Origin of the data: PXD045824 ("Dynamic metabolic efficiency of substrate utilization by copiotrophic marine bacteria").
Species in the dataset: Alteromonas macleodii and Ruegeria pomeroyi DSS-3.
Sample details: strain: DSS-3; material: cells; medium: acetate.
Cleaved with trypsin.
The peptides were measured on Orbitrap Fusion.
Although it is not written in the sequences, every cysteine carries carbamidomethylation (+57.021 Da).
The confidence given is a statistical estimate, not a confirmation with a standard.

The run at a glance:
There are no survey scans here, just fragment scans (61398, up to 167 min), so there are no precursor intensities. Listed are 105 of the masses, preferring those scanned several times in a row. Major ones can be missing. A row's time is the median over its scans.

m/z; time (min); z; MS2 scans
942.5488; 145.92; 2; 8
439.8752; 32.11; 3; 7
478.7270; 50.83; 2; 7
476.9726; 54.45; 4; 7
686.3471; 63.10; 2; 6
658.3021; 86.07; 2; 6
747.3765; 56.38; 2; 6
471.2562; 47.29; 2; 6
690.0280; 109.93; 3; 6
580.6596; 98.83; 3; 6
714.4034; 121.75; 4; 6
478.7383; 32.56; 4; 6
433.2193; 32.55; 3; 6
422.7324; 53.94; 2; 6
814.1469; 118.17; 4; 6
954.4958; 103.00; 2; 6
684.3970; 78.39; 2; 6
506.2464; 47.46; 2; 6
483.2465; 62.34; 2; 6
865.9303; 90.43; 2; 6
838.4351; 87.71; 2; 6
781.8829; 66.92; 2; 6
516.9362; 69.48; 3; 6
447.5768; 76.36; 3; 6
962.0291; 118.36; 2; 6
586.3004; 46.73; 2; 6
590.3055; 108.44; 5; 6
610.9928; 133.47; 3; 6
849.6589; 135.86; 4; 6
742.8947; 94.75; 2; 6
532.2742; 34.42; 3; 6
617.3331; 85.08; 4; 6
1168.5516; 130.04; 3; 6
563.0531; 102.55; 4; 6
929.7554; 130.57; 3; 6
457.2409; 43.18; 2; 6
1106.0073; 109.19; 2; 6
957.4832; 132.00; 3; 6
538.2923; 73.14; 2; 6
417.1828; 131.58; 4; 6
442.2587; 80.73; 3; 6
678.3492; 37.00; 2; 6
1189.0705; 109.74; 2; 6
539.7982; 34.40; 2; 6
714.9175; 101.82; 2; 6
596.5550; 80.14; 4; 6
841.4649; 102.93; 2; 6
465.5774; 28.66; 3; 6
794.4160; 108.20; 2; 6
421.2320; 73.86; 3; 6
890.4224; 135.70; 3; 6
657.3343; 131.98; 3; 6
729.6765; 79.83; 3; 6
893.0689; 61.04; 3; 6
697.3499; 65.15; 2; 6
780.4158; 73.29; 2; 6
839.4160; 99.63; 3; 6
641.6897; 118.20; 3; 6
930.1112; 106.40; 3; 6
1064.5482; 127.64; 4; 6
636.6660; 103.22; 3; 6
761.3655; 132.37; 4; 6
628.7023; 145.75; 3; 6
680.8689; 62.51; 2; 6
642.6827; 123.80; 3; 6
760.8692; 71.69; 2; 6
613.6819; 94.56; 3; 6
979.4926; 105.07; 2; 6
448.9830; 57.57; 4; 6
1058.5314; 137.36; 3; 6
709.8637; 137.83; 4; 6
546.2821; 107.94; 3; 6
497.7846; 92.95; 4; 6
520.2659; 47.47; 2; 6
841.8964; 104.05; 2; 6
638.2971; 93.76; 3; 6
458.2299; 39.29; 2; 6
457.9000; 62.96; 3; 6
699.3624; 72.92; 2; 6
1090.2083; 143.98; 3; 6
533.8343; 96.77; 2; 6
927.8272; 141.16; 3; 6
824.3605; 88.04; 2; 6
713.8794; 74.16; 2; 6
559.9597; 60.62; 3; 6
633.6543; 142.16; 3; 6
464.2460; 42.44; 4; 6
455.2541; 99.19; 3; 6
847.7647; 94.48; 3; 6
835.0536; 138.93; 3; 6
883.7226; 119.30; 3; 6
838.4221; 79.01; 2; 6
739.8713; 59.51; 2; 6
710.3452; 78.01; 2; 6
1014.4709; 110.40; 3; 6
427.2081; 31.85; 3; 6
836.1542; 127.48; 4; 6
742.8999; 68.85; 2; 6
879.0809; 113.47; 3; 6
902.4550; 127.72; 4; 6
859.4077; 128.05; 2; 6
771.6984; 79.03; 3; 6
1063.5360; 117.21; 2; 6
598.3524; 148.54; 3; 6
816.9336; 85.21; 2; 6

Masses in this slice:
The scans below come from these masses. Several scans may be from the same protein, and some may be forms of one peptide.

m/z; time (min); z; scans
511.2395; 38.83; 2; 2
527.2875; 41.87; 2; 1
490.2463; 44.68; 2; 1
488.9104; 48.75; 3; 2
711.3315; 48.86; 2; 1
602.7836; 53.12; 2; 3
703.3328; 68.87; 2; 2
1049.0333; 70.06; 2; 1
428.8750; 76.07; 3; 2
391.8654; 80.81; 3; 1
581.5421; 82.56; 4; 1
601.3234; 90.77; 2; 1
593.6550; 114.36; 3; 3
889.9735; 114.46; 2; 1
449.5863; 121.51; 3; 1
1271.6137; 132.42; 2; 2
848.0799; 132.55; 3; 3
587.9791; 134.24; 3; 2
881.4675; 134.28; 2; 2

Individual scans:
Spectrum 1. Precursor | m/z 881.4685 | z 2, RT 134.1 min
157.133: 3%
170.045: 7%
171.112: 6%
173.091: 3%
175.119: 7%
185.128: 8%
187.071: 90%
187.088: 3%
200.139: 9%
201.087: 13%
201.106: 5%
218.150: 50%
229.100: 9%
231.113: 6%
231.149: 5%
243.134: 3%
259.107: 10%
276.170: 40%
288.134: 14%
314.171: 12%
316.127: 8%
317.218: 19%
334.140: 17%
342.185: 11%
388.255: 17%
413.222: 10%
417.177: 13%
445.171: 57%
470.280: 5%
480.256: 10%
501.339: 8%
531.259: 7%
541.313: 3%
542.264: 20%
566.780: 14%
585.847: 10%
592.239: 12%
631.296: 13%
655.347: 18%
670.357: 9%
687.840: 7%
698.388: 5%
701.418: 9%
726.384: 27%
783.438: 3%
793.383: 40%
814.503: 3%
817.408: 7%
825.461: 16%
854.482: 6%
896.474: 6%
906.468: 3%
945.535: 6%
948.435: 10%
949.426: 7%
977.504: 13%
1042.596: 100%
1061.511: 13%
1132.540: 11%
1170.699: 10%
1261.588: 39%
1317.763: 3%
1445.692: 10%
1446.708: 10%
Interpreted peaks:
218.150,y2 +AK
317.218,y3 +V
388.255,y4 +A
501.339,y5 +L
701.418,y7 +AE
814.503,y8 +L
945.535,y9 +M
1042.596,y10 +P
1170.699,y11 +K
585.847,y11(2+)
1317.763,y12 +F
259.107,b2 +[Gln->pyro-Glu]-QF
316.127,b3 +G
445.171,b4 +E
592.239,b5 +F
948.435,b8 +KPM
1061.511,b9 +L
531.259,b9(2+)
1132.540,b10 +A
566.780,b10(2+)
1261.588,b11 +E
631.296,b11(2+)
687.840,b12(2+) +L
200.139,y2-H2O
231.113,a2
288.134,a3
417.177,a4
157.133,int. LA-CO
171.112,int. AV
173.091,int. AE-CO
185.128,int. LA
187.071,int. GE
201.087,int. AE
201.106,int. PM-CO
229.100,int. PM
243.134,int. EL
276.170,int. FK
314.171,int. LAE
334.140,int. FGE
342.185,int. PML
413.222,int. PMLA
470.280,int. KPML
542.264,int. PMLAE
655.347,int. PMLAEL
First choice: [Gln->pyro-Glu]-QFGEFKPMLAELAVAK
Est. probability: 99%

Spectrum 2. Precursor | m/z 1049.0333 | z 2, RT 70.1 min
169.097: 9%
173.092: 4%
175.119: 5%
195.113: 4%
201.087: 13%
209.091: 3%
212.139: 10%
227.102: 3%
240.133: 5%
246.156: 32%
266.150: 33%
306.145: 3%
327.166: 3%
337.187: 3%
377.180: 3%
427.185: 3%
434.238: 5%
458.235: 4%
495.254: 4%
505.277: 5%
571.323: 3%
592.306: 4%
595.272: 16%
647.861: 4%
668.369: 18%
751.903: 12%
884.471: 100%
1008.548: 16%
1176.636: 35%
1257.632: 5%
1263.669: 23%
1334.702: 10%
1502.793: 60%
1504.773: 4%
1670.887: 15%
Interpreted peaks:
175.119,y1 +R
246.156,y2 +A
458.235,y4 +PD
571.323,y5 +L
668.369,y6 +P
1008.548,y10
1176.636,y12 +PA
1263.669,y13 +S
1334.702,y14 +A
1502.793,y16 +PA
751.903,y16(2+)
1670.887,y18 +PA
884.471,y19(2+) +P
201.087,b2 +AE
427.185,b4 +EP
595.272,b6 +PA
173.092,a2
169.097,int. PA
195.113,int. PP
209.091,int. EP-H2O
227.102,int. EP
240.133,int. APA
266.150,int. PPA
327.166,int. PAAS
337.187,int. PAPA
434.238,int. PPAPA
495.254,int. PAPAAS
505.277,int. PPAPAA
First choice: AEEPPAPAASPAPATAPLPDAR
Est. probability: 99%

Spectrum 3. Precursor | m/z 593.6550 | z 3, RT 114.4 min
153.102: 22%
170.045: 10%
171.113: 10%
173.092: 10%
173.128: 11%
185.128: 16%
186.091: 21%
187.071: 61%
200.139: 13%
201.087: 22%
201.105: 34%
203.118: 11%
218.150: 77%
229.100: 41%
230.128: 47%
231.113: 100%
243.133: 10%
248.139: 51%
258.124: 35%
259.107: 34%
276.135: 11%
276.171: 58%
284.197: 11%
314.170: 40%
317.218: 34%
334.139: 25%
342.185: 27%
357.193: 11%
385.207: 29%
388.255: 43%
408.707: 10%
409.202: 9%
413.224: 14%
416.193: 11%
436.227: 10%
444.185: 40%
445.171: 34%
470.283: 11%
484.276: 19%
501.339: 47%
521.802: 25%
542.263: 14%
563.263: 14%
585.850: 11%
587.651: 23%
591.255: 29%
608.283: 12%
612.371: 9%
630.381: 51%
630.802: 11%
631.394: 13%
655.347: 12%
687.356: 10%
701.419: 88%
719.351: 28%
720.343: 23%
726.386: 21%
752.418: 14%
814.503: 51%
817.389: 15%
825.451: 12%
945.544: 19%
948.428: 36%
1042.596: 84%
Compared with scan 1, this peptide measures about 17.02 Da heavier. The peaks in common include scan 1's y3, y4, y5, y7, y8, y9, y10 and y11(2+). Shifted by that mass: that scan's b2 to 276.135.
Interpreted peaks:
218.150,y2 +AK
317.218,y3 +V
388.255,y4 +A
501.339,y5 +L
630.381,y6 +E
701.419,y7 +A
814.503,y8 +L
945.544,y9 +M
1042.596,y10 +P
521.802,y10(2+)
585.850,y11(2+) +K
752.418,y14(2+) +GEF
276.135,b2 +QF
200.139,y2-H2O
612.371,y6-H2O
258.124,b2-H2O
259.107,b2-NH3
444.185,b4-H2O
445.171,b4-NH3
591.255,b5-H2O
719.351,b6-H2O
817.389,b7-NH3
408.707,b7-H2O(2+)
409.202,b7-NH3(2+)
948.428,b8-NH3
630.802,b11-H2O(2+)
687.356,b12-H2O(2+)
248.139,a2
587.651,precursor-H2O(3+)
171.113,int. AV
173.092,int. AE-CO
185.128,int. LA
187.071,int. GE
201.087,int. AE
201.105,int. PM-CO
229.100,int. PM
243.133,int. EL
276.171,int. FK
284.197,int. LAV
314.170,int. LAE
334.139,int. FGE
342.185,int. PML
357.193,int. KPM
385.207,int. AELA
413.224,int. PMLA
470.283,int. KPML
542.263,int. PMLAE
655.347,int. PMLAEL
First choice: QFGEFKPMLAELAVAK
Est. probability: 99%

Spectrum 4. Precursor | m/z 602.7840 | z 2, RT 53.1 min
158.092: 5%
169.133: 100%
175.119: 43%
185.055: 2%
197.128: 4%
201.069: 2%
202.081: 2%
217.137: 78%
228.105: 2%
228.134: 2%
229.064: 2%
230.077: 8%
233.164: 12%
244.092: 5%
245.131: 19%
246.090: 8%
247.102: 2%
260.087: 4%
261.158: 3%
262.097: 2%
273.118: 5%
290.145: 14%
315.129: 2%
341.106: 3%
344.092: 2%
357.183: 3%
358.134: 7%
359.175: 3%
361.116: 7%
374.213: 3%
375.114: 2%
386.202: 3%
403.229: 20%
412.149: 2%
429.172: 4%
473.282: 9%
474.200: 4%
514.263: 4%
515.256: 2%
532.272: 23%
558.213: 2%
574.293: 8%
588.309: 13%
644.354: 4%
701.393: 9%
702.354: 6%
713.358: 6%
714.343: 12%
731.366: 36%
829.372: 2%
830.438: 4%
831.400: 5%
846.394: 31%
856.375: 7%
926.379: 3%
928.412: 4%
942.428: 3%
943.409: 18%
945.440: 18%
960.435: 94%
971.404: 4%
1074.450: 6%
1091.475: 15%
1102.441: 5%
Interpreted peaks:
175.119,y1 +R
290.145,y2 +D
403.229,y3 +I
532.272,y4 +E
731.366,y6 +QA
846.394,y7 +D
960.435,y8 +N
1091.475,y9 +M
245.131,b2 +LM
359.175,b3 +N
474.200,b4 +D
158.092,y1-NH3
273.118,y2-NH3
386.202,y3-NH3
514.263,y4-H2O
713.358,y6-H2O
714.343,y6-NH3
357.183,y6-H2O(2+)
829.372,y7-NH3
942.428,y8-H2O
943.409,y8-NH3
1074.450,y9-NH3
217.137,a2
202.081,int. ND-CO
230.077,int. ND
244.092,int. DQ
246.090,int. MN
315.129,int. DQA
358.134,int. NDQ
361.116,int. MND
429.172,int. NDQA
First choice: LMNDQAEIDR
Est. probability: 99%
Likely interfering peptide: SGDDELDVQAR/2 at m/z 602.77, with b3 260.087, y3 374.213, b4 375.114, y4 473.282, y5 588.309, y6 701.393, y7 830.438

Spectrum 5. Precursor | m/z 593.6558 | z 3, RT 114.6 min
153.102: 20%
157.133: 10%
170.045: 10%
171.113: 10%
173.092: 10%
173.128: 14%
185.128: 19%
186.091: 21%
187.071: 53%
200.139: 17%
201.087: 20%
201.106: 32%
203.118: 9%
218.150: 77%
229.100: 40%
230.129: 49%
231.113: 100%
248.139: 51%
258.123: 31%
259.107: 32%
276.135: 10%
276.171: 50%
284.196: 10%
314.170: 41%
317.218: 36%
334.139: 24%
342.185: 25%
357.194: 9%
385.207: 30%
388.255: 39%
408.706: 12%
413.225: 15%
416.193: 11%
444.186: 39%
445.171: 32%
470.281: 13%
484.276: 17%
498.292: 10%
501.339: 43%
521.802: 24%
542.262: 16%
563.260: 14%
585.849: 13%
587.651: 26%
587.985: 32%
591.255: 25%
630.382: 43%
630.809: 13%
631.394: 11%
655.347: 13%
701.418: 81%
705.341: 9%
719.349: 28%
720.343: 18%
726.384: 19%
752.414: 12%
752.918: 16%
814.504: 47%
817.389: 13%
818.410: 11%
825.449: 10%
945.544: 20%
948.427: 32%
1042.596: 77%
Same precursor as scan 3 and at about the same time. The peaks in common include scan 3's y6, y7, y8, y9, y10, y10(2+), y11(2+) and y14(2+).
Interpreted peaks:
218.150,y2 +AK
317.218,y3 +V
388.255,y4 +A
501.339,y5 +L
630.382,y6 +E
701.418,y7 +A
814.504,y8 +L
945.544,y9 +M
1042.596,y10 +P
521.802,y10(2+)
585.849,y11(2+) +K
752.414,y14(2+) +GEF
276.135,b2 +QF
200.139,y2-H2O
258.123,b2-H2O
259.107,b2-NH3
444.186,b4-H2O
445.171,b4-NH3
591.255,b5-H2O
719.349,b6-H2O
817.389,b7-NH3
408.706,b7-H2O(2+)
948.427,b8-NH3
630.809,b11-H2O(2+)
248.139,a2
587.651,precursor-H2O(3+)
587.985,precursor-NH3(3+)
157.133,int. LA-CO
171.113,int. AV
173.092,int. AE-CO
185.128,int. LA
187.071,int. GE
201.087,int. AE
201.106,int. PM-CO
229.100,int. PM
276.171,int. FK
284.196,int. LAV
314.170,int. LAE
334.139,int. FGE
342.185,int. PML
357.194,int. KPM
385.207,int. AELA
413.225,int. PMLA
470.281,int. KPML
542.262,int. PMLAE
655.347,int. PMLAEL
752.918,y14(2+) M+1
First choice: QFGEFKPMLAELAVAK
Est. probability: 99%

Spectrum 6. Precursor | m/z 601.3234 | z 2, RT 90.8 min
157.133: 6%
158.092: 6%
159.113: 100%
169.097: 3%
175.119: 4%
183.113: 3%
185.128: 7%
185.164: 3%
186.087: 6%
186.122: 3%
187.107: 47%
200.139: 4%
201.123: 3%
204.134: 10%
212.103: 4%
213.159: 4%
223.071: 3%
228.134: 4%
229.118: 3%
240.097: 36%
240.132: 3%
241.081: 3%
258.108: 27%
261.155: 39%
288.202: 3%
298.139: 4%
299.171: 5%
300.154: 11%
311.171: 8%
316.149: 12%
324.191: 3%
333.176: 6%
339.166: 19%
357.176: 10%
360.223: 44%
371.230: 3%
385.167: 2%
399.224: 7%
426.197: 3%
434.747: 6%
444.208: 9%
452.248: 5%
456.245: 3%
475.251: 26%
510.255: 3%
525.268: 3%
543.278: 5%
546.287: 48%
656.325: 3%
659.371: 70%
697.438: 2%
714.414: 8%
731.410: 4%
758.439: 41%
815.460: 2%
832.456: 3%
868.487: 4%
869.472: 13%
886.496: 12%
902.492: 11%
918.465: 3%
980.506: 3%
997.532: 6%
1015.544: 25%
Interpreted peaks:
204.134,y2 +GK
261.155,y3 +G
360.223,y4 +V
475.251,y5 +D
546.287,y6 +A
659.371,y7 +L
758.439,y8 +V
886.496,y9 +Q
1015.544,y10 +E
187.107,b2 +SV
316.149,b3 +E
444.208,b4 +Q
543.278,b5 +V
186.122,y2-H2O
868.487,y9-H2O
869.472,y9-NH3
434.747,y9-H2O(2+)
997.532,y10-H2O
169.097,b2-H2O
298.139,b3-H2O
426.197,b4-H2O
525.268,b5-H2O
980.506,b10-H2O
159.113,a2
157.133,int. LA-CO
185.128,int. LA
185.164,int. VL-CO
200.139,int. QV-CO
201.123,int. VE-CO
213.159,int. VL
228.134,int. QV
229.118,int. VE
240.097,int. EQ-H2O
258.108,int. EQ
300.154,int. LAD
339.166,int. VEQ-H2O
357.176,int. VEQ
399.224,int. VLAD
456.245,int. VEQV
First choice: SVEQVLADVGGK
Est. probability: 99%

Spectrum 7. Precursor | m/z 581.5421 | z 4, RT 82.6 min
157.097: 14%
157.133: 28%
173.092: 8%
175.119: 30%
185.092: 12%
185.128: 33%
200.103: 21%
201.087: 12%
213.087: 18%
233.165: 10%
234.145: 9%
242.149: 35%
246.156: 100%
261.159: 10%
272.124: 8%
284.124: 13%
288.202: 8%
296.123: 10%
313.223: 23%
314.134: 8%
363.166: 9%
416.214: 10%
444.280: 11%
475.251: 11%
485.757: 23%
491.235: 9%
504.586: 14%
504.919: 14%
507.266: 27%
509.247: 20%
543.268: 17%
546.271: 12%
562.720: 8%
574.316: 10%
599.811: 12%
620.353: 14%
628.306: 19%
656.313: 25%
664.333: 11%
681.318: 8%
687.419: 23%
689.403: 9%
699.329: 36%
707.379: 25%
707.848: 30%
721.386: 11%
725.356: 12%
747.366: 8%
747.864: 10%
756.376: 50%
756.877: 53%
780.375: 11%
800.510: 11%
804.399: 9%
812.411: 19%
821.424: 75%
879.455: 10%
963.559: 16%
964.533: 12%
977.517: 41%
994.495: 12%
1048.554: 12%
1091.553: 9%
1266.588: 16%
Interpreted peaks:
175.119,y1 +R
246.156,y2 +A
485.757,y9(2+)
543.268,y10(2+) +D
599.811,y11(2+) +I
664.333,y12(2+) +E
707.848,y13(2+) +S
756.376,y14(2+) +P
504.586,y14(3+)
416.214,b4
699.329,b7 +PDA
812.411,b8 +L
747.366,y14-H2O(2+)
747.864,y14-NH3(2+)
804.399,y15-NH3(2+)
681.318,b7-H2O
284.124,int. PDA
296.123,int. TDP-H2O
314.134,int. TDP
504.919,y14(3+) M+1
756.877,y14(2+) M+1
First choice: AKTDPDALPSEIDGLEGRPDAR
Est. probability: 99%

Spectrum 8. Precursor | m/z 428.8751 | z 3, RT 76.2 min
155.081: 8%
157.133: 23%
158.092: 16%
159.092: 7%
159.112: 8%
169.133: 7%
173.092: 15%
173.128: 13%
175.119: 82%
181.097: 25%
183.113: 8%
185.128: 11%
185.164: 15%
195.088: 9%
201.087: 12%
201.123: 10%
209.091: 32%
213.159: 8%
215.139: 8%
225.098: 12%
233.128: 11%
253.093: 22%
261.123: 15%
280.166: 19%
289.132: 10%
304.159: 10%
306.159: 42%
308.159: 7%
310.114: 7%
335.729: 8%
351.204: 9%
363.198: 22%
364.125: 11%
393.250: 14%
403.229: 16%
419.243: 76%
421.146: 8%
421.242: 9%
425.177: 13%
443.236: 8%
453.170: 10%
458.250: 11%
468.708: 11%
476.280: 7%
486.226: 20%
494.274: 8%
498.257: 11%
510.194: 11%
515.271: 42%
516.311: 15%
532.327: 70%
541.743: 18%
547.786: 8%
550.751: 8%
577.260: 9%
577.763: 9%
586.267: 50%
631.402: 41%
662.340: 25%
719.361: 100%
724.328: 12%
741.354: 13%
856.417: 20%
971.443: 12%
Interpreted peaks:
175.119,y1 +R
458.250,y3 +PW
515.271,y4 +G
662.340,y5 +F
719.361,y6 +G
856.417,y7 +H
971.443,y8 +D
486.226,y8(2+)
550.751,y9(2+) +E
586.267,y10(2+) +A
185.128,b2 +IA
158.092,y1-NH3
541.743,y9-H2O(2+)
577.260,y10-H2O(2+)
157.133,a2
310.114,int. DHG
453.170,int. AEDH
159.092,imm W
577.763,y10-H2O(2+) M+1
First choice: IAEDHGFGPWR
Est. probability: 99%

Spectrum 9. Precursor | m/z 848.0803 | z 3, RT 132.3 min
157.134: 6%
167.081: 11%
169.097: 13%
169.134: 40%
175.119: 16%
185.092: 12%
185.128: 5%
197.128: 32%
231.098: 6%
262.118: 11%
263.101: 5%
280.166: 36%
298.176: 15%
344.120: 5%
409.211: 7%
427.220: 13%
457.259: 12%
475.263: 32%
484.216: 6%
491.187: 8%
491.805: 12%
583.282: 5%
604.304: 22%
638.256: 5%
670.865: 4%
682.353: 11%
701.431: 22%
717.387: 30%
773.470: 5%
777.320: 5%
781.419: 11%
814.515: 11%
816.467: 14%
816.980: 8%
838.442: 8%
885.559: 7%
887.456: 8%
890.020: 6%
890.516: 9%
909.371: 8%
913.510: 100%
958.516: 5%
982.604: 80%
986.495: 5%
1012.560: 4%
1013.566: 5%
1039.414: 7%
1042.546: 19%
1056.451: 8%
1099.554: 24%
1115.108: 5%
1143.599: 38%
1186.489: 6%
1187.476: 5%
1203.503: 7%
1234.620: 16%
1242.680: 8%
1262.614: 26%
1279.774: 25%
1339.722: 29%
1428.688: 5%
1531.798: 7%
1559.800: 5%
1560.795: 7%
Interpreted peaks:
175.119,y1 +R
475.263,y5
604.304,y6 +E
717.387,y7 +I
913.510,y9 +PV
457.259,y9(2+)
1042.546,y10 +E
1143.599,y11 +T
1242.680,y12 +V
1339.722,y13 +P
262.118,b2 +FN
491.187,b4 +ND
638.256,b5 +F
909.371,b8 +GVD
1056.451,b9 +F
1203.503,b10 +F
777.320,b7-NH3
1039.414,b9-NH3
1186.489,b10-NH3
169.134,int. PV-CO
197.128,int. PV
231.098,int. TE
263.101,int. DF
280.166,int. PVT-H2O
298.176,int. PVT
344.120,int. NND
427.220,int. PVTE
First choice: FNNDFGVDFFPVTEPVIEGAATR
Est. probability: 99%

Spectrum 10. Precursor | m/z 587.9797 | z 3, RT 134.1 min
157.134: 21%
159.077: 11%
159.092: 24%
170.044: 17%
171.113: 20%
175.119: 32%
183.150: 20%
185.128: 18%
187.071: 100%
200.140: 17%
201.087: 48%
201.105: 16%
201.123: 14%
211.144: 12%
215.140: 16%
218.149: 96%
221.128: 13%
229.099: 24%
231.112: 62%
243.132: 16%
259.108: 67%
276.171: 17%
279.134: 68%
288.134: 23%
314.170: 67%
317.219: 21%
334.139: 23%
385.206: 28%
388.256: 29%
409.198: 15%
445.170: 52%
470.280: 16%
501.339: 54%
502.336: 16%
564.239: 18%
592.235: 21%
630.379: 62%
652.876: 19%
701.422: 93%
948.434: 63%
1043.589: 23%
The same neutral mass as scan 1, in a different charge state and at about the same time. Shared peaks include scan 1's b4, b5, b8, y2, y3, y4, y5 and y7.
Interpreted peaks:
218.149,y2 +AK
317.219,y3 +V
388.256,y4 +A
501.339,y5 +L
630.379,y6 +E
701.422,y7 +A
259.108,b2 +[Gln->pyro-Glu]-QF
445.170,b4 +GE
592.235,b5 +F
409.198,b7(2+) +KP
948.434,b8 +M
200.140,y2-H2O
201.123,y2-NH3
231.112,a2
288.134,a3
157.134,int. LA-CO
159.077,int. GE-CO
171.113,int. AV
185.128,int. LA
187.071,int. GE
201.087,int. AE
201.105,int. PM-CO
215.140,int. EL-CO
229.099,int. PM
243.132,int. EL
276.171,int. FK
314.170,int. LAE
334.139,int. FGE
385.206,int. AELA
470.280,int. KPML
First choice: [Gln->pyro-Glu]-QFGEFKPMLAELAVAK
Est. probability: 99%

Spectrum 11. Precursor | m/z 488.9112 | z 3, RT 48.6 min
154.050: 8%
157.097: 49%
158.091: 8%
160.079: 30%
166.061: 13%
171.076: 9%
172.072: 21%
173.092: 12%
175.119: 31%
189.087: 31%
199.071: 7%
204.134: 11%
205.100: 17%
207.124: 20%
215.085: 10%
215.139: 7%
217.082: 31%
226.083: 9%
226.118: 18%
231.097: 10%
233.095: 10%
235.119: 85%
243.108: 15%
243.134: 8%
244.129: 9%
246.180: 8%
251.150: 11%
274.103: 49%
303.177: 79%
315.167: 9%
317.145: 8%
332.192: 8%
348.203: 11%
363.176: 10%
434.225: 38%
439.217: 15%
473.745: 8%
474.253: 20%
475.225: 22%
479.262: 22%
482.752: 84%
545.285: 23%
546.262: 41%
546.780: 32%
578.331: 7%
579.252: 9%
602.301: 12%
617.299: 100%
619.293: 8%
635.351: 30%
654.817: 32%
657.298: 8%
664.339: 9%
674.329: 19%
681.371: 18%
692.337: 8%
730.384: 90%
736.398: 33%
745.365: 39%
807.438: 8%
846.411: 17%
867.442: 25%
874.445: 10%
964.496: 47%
Interpreted peaks:
175.119,y1 +R
303.177,y3 +GA
475.225,y5 +GD
546.262,y6 +A
617.299,y7 +A
730.384,y8 +L
867.442,y9 +H
434.225,y9(2+)
964.496,y10 +P
482.752,y10(2+)
546.780,y12(2+) +GA
654.817,y14(2+) +SE
157.097,b2 +GV
244.129,b3 +S
158.091,y1-NH3
473.745,y10-H2O(2+)
602.301,y13-H2O(2+)
226.118,b3-H2O
189.087,int. SE-CO
199.071,int. SE-H2O
207.124,int. PH-CO
217.082,int. SE
235.119,int. PH
251.150,int. HL
274.103,int. SEG
348.203,int. PHL
363.176,int. GAPH
First choice: GVSEGAPHLAAGDGAR
Est. probability: 99%
Likely interfering peptide: NGATGVFQGK/2 at m/z 489.75, with b2 172.072, y2 204.134, b3 243.108, y3 332.192, y4 479.262, y5 578.331, y6 635.351, y7 736.398, y8 807.438

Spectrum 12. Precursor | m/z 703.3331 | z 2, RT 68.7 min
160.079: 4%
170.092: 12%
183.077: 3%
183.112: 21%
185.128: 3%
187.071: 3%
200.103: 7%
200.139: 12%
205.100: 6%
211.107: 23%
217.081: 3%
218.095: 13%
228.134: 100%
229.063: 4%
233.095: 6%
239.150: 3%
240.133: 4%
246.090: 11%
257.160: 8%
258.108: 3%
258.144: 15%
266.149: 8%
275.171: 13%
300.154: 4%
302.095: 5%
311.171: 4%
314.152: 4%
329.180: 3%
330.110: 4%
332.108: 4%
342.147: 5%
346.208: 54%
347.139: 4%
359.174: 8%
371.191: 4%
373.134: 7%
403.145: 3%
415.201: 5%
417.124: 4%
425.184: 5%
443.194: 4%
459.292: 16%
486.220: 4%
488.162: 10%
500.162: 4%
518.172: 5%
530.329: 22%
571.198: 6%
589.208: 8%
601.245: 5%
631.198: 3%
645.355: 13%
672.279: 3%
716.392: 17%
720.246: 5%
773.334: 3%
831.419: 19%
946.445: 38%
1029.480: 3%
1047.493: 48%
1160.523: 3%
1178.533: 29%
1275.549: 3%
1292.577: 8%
Interpreted peaks:
275.171,y2 +QK
346.208,y3 +A
459.292,y4 +I
530.329,y5 +A
645.355,y6 +D
716.392,y7 +A
831.419,y8 +D
946.445,y9 +D
1047.493,y10 +T
1178.533,y11 +M
1292.577,y12 +N
228.134,b2 +IN
359.174,b3 +M
257.160,y2-H2O
258.144,y2-NH3
329.180,y3-NH3
1029.480,y10-H2O
1160.523,y11-H2O
1275.549,y12-NH3
211.107,b2-NH3
342.147,b3-NH3
443.194,b4-NH3
200.139,a2
185.128,int. AI
187.071,int. DA
200.103,int. AQ
205.100,int. MT-CO
217.081,int. TD
218.095,int. NM-CO
233.095,int. MT
246.090,int. NM
258.108,int. ADA
300.154,int. DAI
332.108,int. TDD
347.139,int. NMT
371.191,int. ADAI
373.134,int. DADA
403.145,int. TDDA
417.124,int. DDAD
First choice: INMTDDADAIAQK
Est. probability: 99%

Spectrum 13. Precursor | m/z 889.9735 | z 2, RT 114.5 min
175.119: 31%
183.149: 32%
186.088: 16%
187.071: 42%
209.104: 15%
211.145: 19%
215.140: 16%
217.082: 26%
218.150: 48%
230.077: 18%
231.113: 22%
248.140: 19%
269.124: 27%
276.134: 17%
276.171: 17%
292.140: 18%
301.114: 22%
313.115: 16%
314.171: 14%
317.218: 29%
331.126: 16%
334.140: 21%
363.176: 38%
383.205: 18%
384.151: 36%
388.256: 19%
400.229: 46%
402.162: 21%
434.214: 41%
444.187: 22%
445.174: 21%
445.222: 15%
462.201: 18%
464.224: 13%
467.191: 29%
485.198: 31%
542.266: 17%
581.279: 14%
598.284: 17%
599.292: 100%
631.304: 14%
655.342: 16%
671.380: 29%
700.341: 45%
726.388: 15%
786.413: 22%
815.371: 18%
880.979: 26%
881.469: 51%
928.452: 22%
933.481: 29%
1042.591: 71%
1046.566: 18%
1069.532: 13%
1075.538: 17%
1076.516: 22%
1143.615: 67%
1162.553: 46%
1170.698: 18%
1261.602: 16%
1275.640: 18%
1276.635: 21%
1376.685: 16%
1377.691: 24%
Same neutral mass as scan 3, in a different charge state and at about the same time. Shared peaks include scan 3's b2, y2, y3, y4 and y10.
Interpreted peaks:
218.150,y2 +AK
317.218,y3 +V
388.256,y4 +A
1042.591,y10
1170.698,y11 +K
276.134,b2 +QF
462.201,b4 +GE
444.187,b4-H2O
445.174,b4-NH3
1261.602,b11-NH3
631.304,b11-NH3(2+)
248.140,a2
880.979,precursor-H2O(2+)
881.469,precursor-NH3(2+)
314.171,int. LAE
334.140,int. FGE
542.266,int. PMLAE
First choice: QFGEFKPMLAELAVAK
Est. probability: 90%

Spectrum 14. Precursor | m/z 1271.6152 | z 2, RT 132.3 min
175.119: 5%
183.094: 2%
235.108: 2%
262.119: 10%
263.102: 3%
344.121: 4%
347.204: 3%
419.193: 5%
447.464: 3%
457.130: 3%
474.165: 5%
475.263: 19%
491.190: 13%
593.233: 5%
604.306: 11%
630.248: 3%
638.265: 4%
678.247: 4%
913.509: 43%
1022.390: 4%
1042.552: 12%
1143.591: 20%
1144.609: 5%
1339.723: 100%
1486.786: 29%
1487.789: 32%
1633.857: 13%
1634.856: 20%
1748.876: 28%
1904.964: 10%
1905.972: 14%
Same neutral mass as scan 9, at another charge and at about the same time. Shared peaks include that scan's b4, y1, y5, y6, y9, y10, y11 and y13.
Interpreted peaks:
175.119,y1 +R
347.204,y3 +AT
475.263,y5 +GA
604.306,y6 +E
913.509,y9 +PVI
1042.552,y10 +E
1143.591,y11 +T
1339.723,y13 +PV
1486.786,y14 +F
1633.857,y15 +F
1748.876,y16 +D
1904.964,y18 +GV
262.119,b2 +FN
491.190,b4 +ND
474.165,b4-NH3
678.247,b6-NH3
235.108,int. DF-CO
263.102,int. DF
344.121,int. NND
419.193,int. DFGV
1487.789,y14 M+1
1634.856,y15 M+1
1905.972,y18 M+1
First choice: FNNDFGVDFFPVTEPVIEGAATR
Est. probability: 99%

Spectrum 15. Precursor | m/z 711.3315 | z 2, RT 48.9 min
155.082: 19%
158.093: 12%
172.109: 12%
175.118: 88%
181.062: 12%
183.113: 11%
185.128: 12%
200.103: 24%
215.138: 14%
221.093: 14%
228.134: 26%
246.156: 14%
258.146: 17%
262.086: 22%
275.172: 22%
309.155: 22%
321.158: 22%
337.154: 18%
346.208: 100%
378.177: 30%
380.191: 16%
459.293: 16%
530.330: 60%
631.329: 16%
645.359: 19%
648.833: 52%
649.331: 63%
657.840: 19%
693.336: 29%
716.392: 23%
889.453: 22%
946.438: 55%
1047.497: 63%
Compared with scan 12, this peptide measures about 16.00 Da heavier. Shared peaks include that scan's b2, y2, y3, y4, y5, y6, y7 and y10.
Interpreted peaks:
275.172,y2 +QK
346.208,y3 +A
459.293,y4 +I
530.330,y5 +A
645.359,y6 +D
716.392,y7 +A
1047.497,y10 +TDD
228.134,b2 +IN
258.146,y2-NH3
172.109,int. AQ-CO
185.128,int. AI
200.103,int. AQ
262.086,int. NM[Oxidation]
First choice: INM[Oxidation]TDDADAIAQK
Est. probability: 99%

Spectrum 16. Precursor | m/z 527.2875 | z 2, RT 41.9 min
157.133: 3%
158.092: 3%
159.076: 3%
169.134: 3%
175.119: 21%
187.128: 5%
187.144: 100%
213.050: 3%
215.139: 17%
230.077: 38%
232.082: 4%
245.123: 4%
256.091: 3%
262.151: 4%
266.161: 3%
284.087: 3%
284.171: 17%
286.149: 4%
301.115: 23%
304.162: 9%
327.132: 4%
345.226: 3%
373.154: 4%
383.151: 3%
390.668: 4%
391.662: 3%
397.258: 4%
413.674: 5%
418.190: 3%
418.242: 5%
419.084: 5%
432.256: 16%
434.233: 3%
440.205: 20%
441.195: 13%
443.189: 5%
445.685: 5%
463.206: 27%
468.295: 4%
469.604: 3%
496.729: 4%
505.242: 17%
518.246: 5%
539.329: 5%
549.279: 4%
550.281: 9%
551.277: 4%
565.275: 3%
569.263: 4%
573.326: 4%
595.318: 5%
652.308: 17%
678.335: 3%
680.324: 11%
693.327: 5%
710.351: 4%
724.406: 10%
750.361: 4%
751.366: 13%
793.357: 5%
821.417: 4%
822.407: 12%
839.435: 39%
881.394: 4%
Interpreted peaks:
284.171,y2 +HK
397.258,y3 +L
468.295,y4 +A
539.329,y5 +A
724.406,y8 +GGA
839.435,y9 +D
215.139,b2 +TI
266.161,y2-H2O
822.407,y9-NH3
187.144,a2
First choice: TIDGGAAALHK
Est. probability: 99%
Likely interfering peptide: NDAVSMTASR/2 at m/z 526.25, with y1 175.119, b2 230.077, y2 262.151, b3 301.115, y4 434.233, y5 565.275, y6 652.308

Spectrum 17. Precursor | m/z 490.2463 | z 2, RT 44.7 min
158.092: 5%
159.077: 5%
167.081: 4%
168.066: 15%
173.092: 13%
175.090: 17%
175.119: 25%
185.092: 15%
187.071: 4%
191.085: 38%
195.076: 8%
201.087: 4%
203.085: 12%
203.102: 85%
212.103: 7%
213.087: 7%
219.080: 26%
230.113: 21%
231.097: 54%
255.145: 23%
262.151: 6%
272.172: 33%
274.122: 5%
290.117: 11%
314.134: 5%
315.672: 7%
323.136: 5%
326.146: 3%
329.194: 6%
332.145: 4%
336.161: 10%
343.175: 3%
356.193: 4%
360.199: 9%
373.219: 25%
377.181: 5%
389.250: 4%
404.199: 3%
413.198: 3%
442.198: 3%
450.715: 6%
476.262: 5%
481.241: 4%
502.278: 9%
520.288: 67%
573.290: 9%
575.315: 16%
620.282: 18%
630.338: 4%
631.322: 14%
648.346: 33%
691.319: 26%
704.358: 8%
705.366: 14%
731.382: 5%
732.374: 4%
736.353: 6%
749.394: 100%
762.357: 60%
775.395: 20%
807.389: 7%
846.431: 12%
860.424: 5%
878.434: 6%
Interpreted peaks:
175.119,y1 +R
272.172,y2 +P
373.219,y3 +T
520.288,y4 +F
648.346,y5 +Q
749.394,y6 +T
878.434,y7 +E
231.097,b2 +TE
332.145,b3 +T
158.092,y1-NH3
255.145,y2-NH3
356.193,y3-NH3
502.278,y4-H2O
630.338,y5-H2O
631.322,y5-NH3
315.672,y5-H2O(2+)
731.382,y6-H2O
732.374,y6-NH3
860.424,y7-H2O
213.087,b2-H2O
314.134,b3-H2O
442.198,b4-H2O
203.102,a2
481.241,precursor-H2O(2+)
212.103,int. TQ-H2O
230.113,int. TQ
377.181,int. TQF
First choice: TETQFTPR
Est. probability: 99%
Likely interfering peptide: MAAEGEITR/2 at m/z 489.24, with b2 203.085, b3 274.122, y3 389.250, y5 575.315, y6 704.358, y7 775.395, y8 846.431

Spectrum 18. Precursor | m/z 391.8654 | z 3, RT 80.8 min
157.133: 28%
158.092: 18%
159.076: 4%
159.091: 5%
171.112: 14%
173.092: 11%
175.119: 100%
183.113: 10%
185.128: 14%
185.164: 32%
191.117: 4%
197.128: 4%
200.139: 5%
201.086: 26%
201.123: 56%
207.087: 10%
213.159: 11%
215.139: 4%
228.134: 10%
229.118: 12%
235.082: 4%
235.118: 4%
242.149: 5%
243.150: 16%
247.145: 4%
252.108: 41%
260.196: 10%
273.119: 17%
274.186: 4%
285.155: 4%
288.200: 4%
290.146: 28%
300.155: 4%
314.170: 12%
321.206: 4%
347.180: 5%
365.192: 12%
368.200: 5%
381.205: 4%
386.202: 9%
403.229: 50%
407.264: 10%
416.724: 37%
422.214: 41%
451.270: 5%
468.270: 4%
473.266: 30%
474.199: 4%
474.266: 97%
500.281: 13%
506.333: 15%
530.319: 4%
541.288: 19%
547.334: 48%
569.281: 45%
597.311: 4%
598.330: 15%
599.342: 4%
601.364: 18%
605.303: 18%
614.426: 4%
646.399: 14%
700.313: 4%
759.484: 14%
Interpreted peaks:
175.119,y1 +R
290.146,y2 +D
403.229,y3 +L
474.266,y4 +A
605.303,y5 +M
252.108,b2 +HN
365.192,b3 +I
422.214,b4 +G
569.281,b5 +F
158.092,y1-NH3
273.119,y2-NH3
386.202,y3-NH3
235.082,b2-NH3
347.180,b3-H2O
541.288,a5
157.133,int. AL-CO
171.112,int. IG
185.128,int. AL
200.139,int. NI-CO
201.123,int. LD-CO
228.134,int. NI
229.118,int. LD
285.155,int. NIG
300.155,int. ALD
First choice: HNIGFMALDR
Est. probability: 99%

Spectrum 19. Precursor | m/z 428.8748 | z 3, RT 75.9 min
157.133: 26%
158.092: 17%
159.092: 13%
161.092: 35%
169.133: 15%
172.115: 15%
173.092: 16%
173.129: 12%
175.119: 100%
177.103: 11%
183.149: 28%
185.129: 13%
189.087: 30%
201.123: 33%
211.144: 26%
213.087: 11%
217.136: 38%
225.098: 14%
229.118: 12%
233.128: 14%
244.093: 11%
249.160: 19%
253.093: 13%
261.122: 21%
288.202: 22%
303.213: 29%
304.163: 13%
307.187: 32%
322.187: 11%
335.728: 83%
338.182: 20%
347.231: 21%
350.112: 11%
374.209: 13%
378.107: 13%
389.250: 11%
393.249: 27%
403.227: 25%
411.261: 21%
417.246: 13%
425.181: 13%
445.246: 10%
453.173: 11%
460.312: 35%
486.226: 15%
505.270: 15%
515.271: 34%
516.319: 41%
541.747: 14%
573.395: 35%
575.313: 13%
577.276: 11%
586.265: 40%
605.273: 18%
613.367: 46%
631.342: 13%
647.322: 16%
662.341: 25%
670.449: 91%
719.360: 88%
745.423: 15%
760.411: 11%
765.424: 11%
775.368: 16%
Same precursor as scan 8 and at about the same time. Recurring here: scan 8's b2, y1, y4, y5, y6, y8(2+) and y10(2+).
Interpreted peaks:
175.119,y1 +R
515.271,y4 +GPW
662.341,y5 +F
719.360,y6 +G
486.226,y8(2+) +DH
586.265,y10(2+) +AE
185.129,b2 +IA
158.092,y1-NH3
541.747,y9-H2O(2+)
605.273,b6-H2O
157.133,a2
453.173,int. AEDH
159.092,imm W
First choice: IAEDHGFGPWR
Est. probability: 99%

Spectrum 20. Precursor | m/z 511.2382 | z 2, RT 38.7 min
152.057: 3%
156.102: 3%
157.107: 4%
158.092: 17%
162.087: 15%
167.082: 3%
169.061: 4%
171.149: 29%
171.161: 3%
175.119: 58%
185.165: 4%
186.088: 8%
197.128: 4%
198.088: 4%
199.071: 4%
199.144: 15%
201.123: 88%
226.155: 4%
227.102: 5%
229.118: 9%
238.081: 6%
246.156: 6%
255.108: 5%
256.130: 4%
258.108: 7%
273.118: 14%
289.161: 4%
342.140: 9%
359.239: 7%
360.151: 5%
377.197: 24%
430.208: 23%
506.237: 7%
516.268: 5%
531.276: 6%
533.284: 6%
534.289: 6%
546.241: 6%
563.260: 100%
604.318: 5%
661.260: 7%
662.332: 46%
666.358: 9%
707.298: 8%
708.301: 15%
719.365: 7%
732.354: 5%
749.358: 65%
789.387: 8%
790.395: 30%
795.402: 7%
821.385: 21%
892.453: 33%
Interpreted peaks:
175.119,y1 +R
377.197,y3 +AM
506.237,y4 +E
563.260,y5 +G
662.332,y6 +V
749.358,y7 +S
273.118,b3 +SGQ
360.151,b4 +S
157.107,y1-H2O
158.092,y1-NH3
546.241,y5-NH3
430.208,y8-H2O(2+)
255.108,b3-H2O
342.140,b4-H2O
186.088,int. GQ
258.108,int. GEA
First choice: SGQSVGEAMR
Est. probability: 99%

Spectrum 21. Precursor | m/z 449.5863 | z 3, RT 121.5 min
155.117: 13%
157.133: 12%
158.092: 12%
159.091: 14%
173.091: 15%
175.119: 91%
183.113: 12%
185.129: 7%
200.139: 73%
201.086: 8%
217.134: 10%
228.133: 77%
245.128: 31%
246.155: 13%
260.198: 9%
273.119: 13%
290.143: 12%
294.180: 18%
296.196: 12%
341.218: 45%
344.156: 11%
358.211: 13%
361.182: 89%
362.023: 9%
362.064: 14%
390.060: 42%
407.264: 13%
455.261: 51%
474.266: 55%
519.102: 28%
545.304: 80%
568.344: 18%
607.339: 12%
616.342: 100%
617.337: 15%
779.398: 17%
Interpreted peaks:
175.119,y1 +R
290.143,y2 +D
361.182,y3 +A
474.266,y4 +L
545.304,y5 +A
616.342,y6 +A
779.398,y7 +Y
228.133,b2 +NL
341.218,b3 +I
455.261,b4 +N
568.344,b5 +I
158.092,y1-NH3
273.119,y2-NH3
344.156,y3-NH3
200.139,a2
157.133,int. AL-CO
185.129,int. AL
First choice: NLINIYAALADR
Est. probability: 99%

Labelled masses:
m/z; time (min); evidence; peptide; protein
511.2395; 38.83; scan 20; SGQSVGEAMR; pth
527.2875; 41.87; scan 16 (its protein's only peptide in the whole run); TIDGGAAALHK; aroK (rests on one peptide)
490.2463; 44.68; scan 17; TETQFTPR; trpS
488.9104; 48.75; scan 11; GVSEGAPHLAAGDGAR; pth
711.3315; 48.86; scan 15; INM[Oxidation]TDDADAIAQK; trpS
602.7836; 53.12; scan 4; LMNDQAEIDR; trpS
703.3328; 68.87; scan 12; INMTDDADAIAQK; trpS
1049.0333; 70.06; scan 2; AEEPPAPAASPAPATAPLPDAR; pth
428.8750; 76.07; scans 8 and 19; IAEDHGFGPWR; pth
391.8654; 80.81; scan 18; HNIGFMALDR; pth
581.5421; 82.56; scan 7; AKTDPDALPSEIDGLEGRPDAR; trpS
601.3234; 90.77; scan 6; SVEQVLADVGGK; trpS
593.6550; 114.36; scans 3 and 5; QFGEFKPMLAELAVAK; trpS
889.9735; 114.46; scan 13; QFGEFKPMLAELAVAK; trpS
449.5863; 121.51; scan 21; NLINIYAALADR; trpS
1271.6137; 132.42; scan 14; FNNDFGVDFFPVTEPVIEGAATR; trpS
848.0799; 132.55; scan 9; FNNDFGVDFFPVTEPVIEGAATR; trpS
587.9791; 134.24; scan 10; [Gln->pyro-Glu]-QFGEFKPMLAELAVAK; trpS
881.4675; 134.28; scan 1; [Gln->pyro-Glu]-QFGEFKPMLAELAVAK; trpS

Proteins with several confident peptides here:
- Scans 1, 3, 4, 5, 6, 7, 9, 10, 12, 13, 14, 15, 17 and 21: 8 peptides of Tryptophan--tRNA ligase (trpS, Q5LWF0). These scans cover residues 2-9, 169-191, 213-225, 229-290 and 301-310 of its 338 residues.
- Scans 2, 8, 11, 18, 19 and 20: 5 peptides of Peptidyl-tRNA hydrolase (pth, Q5LV91). These scans cover residues 19-39, 68-77, 163-178 and 207-228 of its 239 residues.